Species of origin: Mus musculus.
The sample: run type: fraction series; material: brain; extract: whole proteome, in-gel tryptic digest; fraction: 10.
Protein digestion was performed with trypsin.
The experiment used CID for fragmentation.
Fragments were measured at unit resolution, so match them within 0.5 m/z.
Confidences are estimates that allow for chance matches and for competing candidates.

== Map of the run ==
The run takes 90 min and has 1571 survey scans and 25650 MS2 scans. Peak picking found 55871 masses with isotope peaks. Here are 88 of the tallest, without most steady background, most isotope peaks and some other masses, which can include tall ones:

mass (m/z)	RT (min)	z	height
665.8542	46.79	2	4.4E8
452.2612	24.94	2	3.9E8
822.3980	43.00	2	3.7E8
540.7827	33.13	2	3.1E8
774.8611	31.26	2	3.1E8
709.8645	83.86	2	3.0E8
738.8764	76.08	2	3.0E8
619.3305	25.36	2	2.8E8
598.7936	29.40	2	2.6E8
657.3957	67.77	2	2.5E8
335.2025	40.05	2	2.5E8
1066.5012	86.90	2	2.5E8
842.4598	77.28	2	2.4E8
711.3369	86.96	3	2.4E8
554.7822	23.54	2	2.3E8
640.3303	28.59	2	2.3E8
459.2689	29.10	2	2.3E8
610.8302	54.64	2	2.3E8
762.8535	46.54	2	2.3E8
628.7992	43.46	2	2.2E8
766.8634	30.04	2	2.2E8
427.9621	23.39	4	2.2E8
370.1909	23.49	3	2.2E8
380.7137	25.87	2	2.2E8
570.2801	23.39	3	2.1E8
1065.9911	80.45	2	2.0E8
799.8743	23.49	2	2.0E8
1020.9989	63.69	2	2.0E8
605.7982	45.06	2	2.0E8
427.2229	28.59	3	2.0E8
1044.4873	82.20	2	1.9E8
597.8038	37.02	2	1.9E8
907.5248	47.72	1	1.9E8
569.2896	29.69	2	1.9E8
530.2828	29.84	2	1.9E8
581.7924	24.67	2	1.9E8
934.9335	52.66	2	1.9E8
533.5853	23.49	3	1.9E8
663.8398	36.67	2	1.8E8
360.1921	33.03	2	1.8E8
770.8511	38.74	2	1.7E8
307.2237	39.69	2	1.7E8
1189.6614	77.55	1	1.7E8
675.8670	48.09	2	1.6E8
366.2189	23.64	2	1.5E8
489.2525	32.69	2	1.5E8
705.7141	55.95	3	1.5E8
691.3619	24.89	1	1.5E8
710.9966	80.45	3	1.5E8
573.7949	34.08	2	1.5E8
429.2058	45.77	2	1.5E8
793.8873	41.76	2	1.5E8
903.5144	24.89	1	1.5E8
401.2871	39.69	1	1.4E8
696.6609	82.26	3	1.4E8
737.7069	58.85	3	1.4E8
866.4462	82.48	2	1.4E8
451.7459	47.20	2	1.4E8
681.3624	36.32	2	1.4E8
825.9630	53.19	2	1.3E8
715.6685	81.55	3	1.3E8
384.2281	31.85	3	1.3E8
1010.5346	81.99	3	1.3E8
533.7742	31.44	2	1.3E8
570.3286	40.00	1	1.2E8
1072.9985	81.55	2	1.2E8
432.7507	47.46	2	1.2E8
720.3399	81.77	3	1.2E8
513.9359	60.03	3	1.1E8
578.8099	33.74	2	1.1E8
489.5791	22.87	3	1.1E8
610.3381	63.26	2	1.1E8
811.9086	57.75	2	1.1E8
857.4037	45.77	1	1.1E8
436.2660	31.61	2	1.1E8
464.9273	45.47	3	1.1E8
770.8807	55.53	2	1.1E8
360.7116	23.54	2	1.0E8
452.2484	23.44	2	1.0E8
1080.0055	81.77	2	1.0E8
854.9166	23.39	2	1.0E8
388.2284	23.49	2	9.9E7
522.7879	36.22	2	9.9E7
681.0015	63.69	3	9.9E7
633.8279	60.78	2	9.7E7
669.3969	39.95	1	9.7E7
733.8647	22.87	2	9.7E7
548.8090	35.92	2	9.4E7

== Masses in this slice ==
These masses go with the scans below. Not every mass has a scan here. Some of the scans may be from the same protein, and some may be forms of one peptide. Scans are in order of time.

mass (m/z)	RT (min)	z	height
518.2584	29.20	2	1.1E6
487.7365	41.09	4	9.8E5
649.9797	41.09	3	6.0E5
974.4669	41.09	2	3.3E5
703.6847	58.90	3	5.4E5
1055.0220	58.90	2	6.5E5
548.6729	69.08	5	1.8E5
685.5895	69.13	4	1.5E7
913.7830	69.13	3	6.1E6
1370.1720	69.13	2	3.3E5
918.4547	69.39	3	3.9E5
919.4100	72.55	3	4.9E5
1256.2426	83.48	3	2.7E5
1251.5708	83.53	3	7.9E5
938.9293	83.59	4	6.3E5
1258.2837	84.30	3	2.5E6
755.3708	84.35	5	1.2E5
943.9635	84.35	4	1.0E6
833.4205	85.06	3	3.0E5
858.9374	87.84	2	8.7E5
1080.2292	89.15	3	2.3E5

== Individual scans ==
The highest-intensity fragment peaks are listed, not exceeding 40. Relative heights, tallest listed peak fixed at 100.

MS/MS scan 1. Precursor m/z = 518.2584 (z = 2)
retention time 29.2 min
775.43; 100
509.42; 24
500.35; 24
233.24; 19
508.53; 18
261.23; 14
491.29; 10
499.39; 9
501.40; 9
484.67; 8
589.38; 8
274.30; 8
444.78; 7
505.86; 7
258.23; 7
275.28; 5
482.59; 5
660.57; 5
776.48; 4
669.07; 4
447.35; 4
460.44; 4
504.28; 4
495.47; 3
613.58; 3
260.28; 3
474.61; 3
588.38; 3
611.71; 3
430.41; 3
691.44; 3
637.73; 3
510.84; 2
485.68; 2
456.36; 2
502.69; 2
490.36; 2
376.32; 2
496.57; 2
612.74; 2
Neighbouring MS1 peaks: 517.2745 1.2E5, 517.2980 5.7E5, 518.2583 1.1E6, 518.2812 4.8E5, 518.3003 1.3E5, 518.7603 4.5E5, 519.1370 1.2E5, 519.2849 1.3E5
ID: FLN(deam)AENAQK, very strong
Fragment annotation: 275.28: y2 +QK, 460.44: y4 +NA, 589.38: y5 +E, 660.57: y6 +A, 775.43: y7 +N(deam), 444.78: y8^2 +L, 261.23: b2 +FL, 376.32: b3 +N(deam), 447.35: b4 +A, 258.23: y2-17, 233.24: a2, 509.42: prec-18^2, 776.48: y7 iso1

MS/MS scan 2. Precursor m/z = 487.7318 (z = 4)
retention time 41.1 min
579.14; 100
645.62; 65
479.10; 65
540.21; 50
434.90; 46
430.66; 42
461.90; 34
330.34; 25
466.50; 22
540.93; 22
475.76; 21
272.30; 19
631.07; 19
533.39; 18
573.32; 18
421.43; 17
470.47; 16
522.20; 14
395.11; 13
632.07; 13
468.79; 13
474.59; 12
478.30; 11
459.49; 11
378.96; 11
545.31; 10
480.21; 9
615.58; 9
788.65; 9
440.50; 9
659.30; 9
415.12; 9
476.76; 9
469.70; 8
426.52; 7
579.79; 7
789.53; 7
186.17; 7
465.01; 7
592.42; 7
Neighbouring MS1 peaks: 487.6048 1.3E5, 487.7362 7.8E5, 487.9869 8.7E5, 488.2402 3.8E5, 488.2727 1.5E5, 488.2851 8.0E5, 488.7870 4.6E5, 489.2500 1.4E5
ID: NVHGHNPLSLMYHDASR, strong
Fragment annotation: 540.21: y9^2, 645.62: y11^2 +PL, 430.66: y11^3, 468.79: y12^3 +N, 579.14: y15^3 +HGH, 545.31: b5, 659.30: b6 +N, 330.34: b6^2, 378.96: b7^2 +P, 434.90: b8^2 +L, 479.10: b9^2 +S, 186.17: a2, 533.39: y14^3 or b14-18^3

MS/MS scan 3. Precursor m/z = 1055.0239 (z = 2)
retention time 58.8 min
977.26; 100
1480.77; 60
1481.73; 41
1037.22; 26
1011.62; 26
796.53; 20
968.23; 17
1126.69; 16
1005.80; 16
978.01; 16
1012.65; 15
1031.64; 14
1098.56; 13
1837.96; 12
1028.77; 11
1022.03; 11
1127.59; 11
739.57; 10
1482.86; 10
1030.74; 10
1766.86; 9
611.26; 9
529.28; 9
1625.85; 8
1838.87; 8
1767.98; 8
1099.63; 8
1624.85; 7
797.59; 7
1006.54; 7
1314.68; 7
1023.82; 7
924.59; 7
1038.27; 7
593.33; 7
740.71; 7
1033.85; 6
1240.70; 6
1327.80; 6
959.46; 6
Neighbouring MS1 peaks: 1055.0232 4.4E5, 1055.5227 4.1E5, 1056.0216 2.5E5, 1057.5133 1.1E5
ID: VGPGSSGSPGSLDSGAGPLWAPR, very strong
Fragment annotation: 529.28: y4, 739.57: y6 +PL, 796.53: y7 +G, 924.59: y9 +GA, 1011.62: y10 +S, 1126.69: y11 +D, 1480.77: y15, 1624.85: y17 +GS, 977.26: y21^2, 1005.80: y22^2 +G, 1098.56: b13, 1766.86: b20, 1837.96: b21 +A, 968.23: y21-18^2, 611.26: b8-18, 797.59: y7 iso1, 1012.65: y10 iso1, 1099.63: b13 iso1, 1127.59: y11 iso1, 1481.73: y15 iso1, 1625.85: y17 iso1, 1767.98: b20 iso1, 1838.87: b21 iso1

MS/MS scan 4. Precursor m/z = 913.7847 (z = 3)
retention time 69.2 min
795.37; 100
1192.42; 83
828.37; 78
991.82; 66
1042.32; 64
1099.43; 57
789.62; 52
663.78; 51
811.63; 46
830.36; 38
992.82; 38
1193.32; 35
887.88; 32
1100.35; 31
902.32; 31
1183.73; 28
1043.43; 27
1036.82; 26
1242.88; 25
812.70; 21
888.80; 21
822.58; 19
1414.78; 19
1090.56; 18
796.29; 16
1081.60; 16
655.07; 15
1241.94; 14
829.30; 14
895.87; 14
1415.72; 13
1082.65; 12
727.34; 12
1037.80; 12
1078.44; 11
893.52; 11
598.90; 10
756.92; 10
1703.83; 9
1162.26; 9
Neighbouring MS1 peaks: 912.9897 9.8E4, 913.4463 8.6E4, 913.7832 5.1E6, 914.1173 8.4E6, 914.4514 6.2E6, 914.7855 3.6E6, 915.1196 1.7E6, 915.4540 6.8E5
ID: AWVWNTHADFADEC(cam)PKPELLAIR, very strong
Fragment annotation: 811.63: y7, 1036.82: y9 +PK, 598.90: y10^2 +C(cam), 663.78: y11^2 +E, 830.36: y14^2 +FAD, 887.88: y15^2 +D, 991.82: y17^2 +HA, 1042.32: y18^2 +T, 1099.43: y19^2 +N, 1192.42: y20^2 +W, 795.37: y20^3, 1241.94: y21^2 +V, 828.37: y21^3, 1081.60: b9, 1414.78: b12 +FAD, 1703.83: b14 +EC(cam), 1078.44: b18^2, 812.70: y7 iso1, 1037.80: y9 iso1, 1082.65: b9 iso1, 1415.72: b12 iso1

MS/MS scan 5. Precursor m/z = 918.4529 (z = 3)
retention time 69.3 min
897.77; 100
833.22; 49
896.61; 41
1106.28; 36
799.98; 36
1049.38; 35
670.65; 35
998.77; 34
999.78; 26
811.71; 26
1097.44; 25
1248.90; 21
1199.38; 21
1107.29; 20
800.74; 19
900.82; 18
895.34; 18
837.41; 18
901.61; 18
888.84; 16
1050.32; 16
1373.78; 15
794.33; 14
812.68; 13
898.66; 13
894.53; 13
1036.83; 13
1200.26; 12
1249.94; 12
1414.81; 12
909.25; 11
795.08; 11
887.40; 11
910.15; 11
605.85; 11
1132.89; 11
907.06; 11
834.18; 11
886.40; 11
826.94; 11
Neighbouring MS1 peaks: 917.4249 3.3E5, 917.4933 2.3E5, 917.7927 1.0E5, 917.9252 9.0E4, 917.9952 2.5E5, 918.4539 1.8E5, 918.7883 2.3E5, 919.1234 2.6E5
Compared with scan 4, the neutral mass is about 14.00 Da heavier. The peaks in common include that scan's b12, y7 and y9. Moved by the same mass, divided by the ion's charge: scan 4's y11^2 to 670.65, y14^2 to 837.41, y15^2 to 894.53, y17^2 to 998.77, y18^2 to 1049.38.
ID: AWVWNTHADFADEC(pam)PKPELLAIR, moderate
Fragment annotation: 811.71: y7, 1036.83: y9 +PK, 670.65: y11^2 +EC(pam), 837.41: y14^2 +FAD, 894.53: y15^2 +D, 998.77: y17^2 +HA, 1049.38: y18^2 +T, 1106.28: y19^2 +N, 1199.38: y20^2 +W, 799.98: y20^3, 1248.90: y21^2 +V, 833.22: y21^3, 895.34: b7, 1414.81: b12, 812.68: y7 iso1

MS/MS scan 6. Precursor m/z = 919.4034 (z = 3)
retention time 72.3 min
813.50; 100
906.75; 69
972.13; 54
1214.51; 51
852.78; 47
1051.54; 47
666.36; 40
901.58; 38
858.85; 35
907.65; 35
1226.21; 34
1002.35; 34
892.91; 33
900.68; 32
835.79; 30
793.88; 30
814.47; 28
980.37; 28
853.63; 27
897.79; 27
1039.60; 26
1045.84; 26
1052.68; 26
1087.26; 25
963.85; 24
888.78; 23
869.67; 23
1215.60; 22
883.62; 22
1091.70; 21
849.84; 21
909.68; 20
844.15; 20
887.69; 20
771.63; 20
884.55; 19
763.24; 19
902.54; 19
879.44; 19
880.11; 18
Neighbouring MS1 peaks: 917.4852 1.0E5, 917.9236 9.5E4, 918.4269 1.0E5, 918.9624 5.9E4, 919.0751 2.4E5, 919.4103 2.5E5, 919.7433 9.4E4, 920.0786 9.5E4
ID: MVEYEEAQAYADDN(deam)SLLFMETSAK, weak; MVEYEEAQAYADDNSLLFMETSAK as its M+1 isotope, very weak
Fragment annotation (first sequence): 666.36: y6, 813.50: y7 +F, 1039.60: y9 +LL, 980.37: b8, 1051.54: b9 +A, 1214.51: b10 +Y, 880.11: y16-18^2, 814.47: y7 iso1, 1052.68: b9 iso1, 1215.60: b10 iso1

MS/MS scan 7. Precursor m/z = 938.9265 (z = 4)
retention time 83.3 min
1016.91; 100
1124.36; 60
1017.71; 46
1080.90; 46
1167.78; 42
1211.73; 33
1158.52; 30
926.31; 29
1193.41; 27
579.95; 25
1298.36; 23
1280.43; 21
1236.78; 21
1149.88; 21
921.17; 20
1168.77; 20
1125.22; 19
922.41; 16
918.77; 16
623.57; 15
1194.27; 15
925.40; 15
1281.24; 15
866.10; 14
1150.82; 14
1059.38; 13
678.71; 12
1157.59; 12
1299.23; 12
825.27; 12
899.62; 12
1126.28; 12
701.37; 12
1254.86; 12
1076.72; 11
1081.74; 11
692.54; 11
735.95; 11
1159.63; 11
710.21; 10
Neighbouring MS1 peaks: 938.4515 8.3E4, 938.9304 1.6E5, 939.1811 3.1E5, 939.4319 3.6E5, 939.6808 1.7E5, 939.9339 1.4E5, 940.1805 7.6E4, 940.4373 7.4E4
ID: SC(cam)GSSC(cam)ADSFVSSSSSQPVSIFSTSQVHDLIFWR, strong
Fragment annotation: 918.77: y15^2, 1016.91: y17^2 +PV, 1080.90: y18^2 +Q, 1124.36: y19^2 +S, 1167.78: y20^2 +S, 1254.86: y22^2 +SS, 1298.36: y23^2 +S, 710.21: b7, 825.27: b8 +D, 1059.38: b10 +SF, 1158.52: b11 +V, 1159.63: b11 iso1

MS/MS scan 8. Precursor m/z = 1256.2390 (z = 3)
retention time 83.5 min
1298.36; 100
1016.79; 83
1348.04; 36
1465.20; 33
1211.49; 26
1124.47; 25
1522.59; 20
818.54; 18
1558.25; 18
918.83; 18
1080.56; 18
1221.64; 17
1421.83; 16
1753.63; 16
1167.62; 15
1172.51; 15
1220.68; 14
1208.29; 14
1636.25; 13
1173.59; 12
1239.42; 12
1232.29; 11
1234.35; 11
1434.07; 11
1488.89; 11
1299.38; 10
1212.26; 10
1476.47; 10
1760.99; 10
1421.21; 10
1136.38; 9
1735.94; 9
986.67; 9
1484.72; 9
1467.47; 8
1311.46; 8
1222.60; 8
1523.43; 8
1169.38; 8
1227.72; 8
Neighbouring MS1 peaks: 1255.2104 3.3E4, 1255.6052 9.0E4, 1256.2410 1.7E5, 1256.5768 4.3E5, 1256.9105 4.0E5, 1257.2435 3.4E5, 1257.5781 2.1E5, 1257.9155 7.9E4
ID: SC(pam)GSSC(cam)ADSFVSSSSSQPVSIFSTSQVHDLIFWR, very weak
Fragment annotation: 986.67: y7, 1488.89: y12, 818.54: y13^2 +F, 918.83: y15^2 +SI, 1016.79: y17^2 +PV, 1080.56: y18^2 +Q, 1124.47: y19^2 +S, 1167.62: y20^2 +S, 1211.49: y21^2 +S, 1298.36: y23^2 +SS, 1348.04: y24^2 +V, 1421.21: y25^2 +F, 1465.20: y26^2 +S, 1522.59: y27^2 +D, 1558.25: y28^2 +A, 1753.63: y32^2, 1169.38: y32^3, 1227.72: y33^3 +C(pam), 1172.51: b11, 1735.94: b17, 1234.35: b24^2, 1173.59: b11 iso1

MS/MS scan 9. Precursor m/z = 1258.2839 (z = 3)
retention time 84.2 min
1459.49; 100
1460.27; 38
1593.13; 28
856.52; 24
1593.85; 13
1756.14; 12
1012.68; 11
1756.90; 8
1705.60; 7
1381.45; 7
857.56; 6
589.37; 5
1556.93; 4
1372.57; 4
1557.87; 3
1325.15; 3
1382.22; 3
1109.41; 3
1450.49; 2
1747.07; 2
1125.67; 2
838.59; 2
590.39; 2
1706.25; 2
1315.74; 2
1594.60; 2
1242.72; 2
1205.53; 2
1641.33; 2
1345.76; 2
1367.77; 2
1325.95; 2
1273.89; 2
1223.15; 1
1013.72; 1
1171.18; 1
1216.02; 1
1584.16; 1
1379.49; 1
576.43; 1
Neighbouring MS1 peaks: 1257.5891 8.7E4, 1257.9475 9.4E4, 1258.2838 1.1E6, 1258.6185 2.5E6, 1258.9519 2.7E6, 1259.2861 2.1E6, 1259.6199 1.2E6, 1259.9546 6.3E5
ID: AMAALTDHPYASLTLPDDAASDC(cam)LFLRPGLPGATPF, strong
Fragment annotation: 589.37: y6, 856.52: y9 +PGL, 1012.68: y10 +R, 1125.67: y11 +L, 1109.41: y21^2, 1556.93: b15, 1381.45: b26^2, 1459.49: b27^2 +R, 1593.13: b30^2 +PGL, 1705.60: b33^2 +PGA, 1756.14: b34^2 +T, 838.59: y9-18, 1450.49: b27-18^2, 1747.07: b34-18^2, 590.39: y6 iso1, 857.56: y9 iso1, 1013.72: y10 iso1, 1557.87: b15 iso1

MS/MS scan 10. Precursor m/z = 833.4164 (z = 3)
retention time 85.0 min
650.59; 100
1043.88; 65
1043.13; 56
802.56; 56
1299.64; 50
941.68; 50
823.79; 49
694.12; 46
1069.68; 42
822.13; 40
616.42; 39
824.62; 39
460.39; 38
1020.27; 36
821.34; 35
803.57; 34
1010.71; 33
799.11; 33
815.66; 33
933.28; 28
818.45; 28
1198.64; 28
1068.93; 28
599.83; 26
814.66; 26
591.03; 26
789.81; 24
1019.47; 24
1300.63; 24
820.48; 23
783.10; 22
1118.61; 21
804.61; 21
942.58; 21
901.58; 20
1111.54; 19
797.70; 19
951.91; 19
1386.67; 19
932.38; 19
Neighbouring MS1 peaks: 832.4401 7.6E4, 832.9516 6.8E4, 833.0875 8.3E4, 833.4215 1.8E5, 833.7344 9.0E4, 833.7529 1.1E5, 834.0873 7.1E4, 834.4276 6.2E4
ID: WHGGIATIFQSPGDEVWGVVWR as its M+1 isotope, strong
Fragment annotation: 460.39: y3 +VWR, 616.42: y5 +GV, 802.56: y6 +W, 901.58: y7 +V, 1299.64: y11, 650.59: y11^2, 1386.67: y12 +S, 694.12: y12^2, 1111.54: b10, 1198.64: b11 +S, 599.83: b11^2, 799.11: b15^2, 941.68: b17^2 +VW, 1019.47: b19^2 +GV, 1068.93: b20^2 +V, 818.45: b8-18, 591.03: b11-18^2, 1010.71: b19-18^2, 803.57: y6 iso1, 1300.63: y11 iso1

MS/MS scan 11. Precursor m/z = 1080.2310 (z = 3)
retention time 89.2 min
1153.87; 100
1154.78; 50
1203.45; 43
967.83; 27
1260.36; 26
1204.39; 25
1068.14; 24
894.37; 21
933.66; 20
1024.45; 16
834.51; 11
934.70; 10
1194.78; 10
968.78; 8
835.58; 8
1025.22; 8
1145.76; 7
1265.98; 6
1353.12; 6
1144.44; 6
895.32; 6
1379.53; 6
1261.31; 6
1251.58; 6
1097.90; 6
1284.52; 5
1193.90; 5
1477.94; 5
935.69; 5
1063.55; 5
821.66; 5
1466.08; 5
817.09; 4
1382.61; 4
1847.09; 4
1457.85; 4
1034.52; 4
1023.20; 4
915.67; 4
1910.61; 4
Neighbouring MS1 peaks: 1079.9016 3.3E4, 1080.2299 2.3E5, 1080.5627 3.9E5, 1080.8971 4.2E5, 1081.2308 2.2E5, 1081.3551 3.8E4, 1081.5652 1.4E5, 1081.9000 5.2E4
ID: LYEEWLVNGSLFPAAAPVLVIEADHN(deam)LEK, moderate; LYEEWLVN(deam)GSLFPAAAPVLVIEADHNLEK, very weak
The site of the modification is ambiguous.
Fragment annotation (first sequence): 1477.94: y13, 894.37: y17^2, 967.83: y18^2 +F, 1024.45: y19^2 +L, 1068.14: y20^2 +S, 1153.87: y22^2 +NG, 1203.45: y23^2 +V, 1353.12: y25^2 +WL, 834.51: b6, 933.66: b7 +V, 835.58: b6 iso1, 934.70: b7 iso1

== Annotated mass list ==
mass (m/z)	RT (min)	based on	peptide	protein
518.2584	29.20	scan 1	FLN(deam)AENAQK	Ranbp1
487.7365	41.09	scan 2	NVHGHNPLSLMYHDASR	Tk2
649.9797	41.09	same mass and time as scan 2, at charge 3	NVHGHNPLSLMYHDASR	Tk2
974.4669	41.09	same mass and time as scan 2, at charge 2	NVHGHNPLSLMYHDASR	Tk2
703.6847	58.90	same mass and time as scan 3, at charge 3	VGPGSSGSPGSLDSGAGPLWAPR	Tk2
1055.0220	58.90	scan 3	VGPGSSGSPGSLDSGAGPLWAPR	Tk2
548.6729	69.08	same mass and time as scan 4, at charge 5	AWVWNTHADFADEC(cam)PKPELLAIR	Ranbp1
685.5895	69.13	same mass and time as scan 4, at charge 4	AWVWNTHADFADEC(cam)PKPELLAIR	Ranbp1
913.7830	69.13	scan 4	AWVWNTHADFADEC(cam)PKPELLAIR	Ranbp1
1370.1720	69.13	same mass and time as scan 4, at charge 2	AWVWNTHADFADEC(cam)PKPELLAIR	Ranbp1
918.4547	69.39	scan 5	AWVWNTHADFADEC(pam)PKPELLAIR (uncertain)	Ranbp1, if the peptide is right
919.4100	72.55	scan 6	MVEYEEAQAYADDN(deam)SLLFMETSAK (modification uncertain)	Rab5b
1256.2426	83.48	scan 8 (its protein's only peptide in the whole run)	SC(pam)GSSC(cam)ADSFVSSSSSQPVSIFSTSQVHDLIFWR (only a guess)	Rtn3, if the peptide is right (rests on one peptide)
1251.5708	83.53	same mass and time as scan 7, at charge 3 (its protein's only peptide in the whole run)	SC(cam)GSSC(cam)ADSFVSSSSSQPVSIFSTSQVHDLIFWR	Rtn3 (rests on one peptide)
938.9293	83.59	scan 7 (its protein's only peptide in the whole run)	SC(cam)GSSC(cam)ADSFVSSSSSQPVSIFSTSQVHDLIFWR	Rtn3 (rests on one peptide)
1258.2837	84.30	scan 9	AMAALTDHPYASLTLPDDAASDC(cam)LFLRPGLPGATPF	Ddah2
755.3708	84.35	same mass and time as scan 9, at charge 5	AMAALTDHPYASLTLPDDAASDC(cam)LFLRPGLPGATPF	Ddah2
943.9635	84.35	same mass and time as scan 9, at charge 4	AMAALTDHPYASLTLPDDAASDC(cam)LFLRPGLPGATPF	Ddah2
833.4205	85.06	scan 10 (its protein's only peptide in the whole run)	WHGGIATIFQSPGDEVWGVVWR as its M+1 isotope	Ggct (rests on one peptide)
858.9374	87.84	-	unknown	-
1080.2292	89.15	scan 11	LYEEWLVNGSLFPAAAPVLVIEADHN(deam)LEK (uncertain)	Tk2, if the peptide is right

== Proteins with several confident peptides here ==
- Scans 1 and 4: 2 peptides of Ran-specific GTPase-activating protein (Ranbp1, P34022). These scans cover residues 119-150 of its 203 residues. Scan 5 may belong here too.
- Scans 2 and 3: 2 peptides of Thymidine kinase 2, mitochondrial (Tk2, Q9R088). These scans cover residues 17-39 and 93-109 of its 270 residues. Scan 11 may belong here too.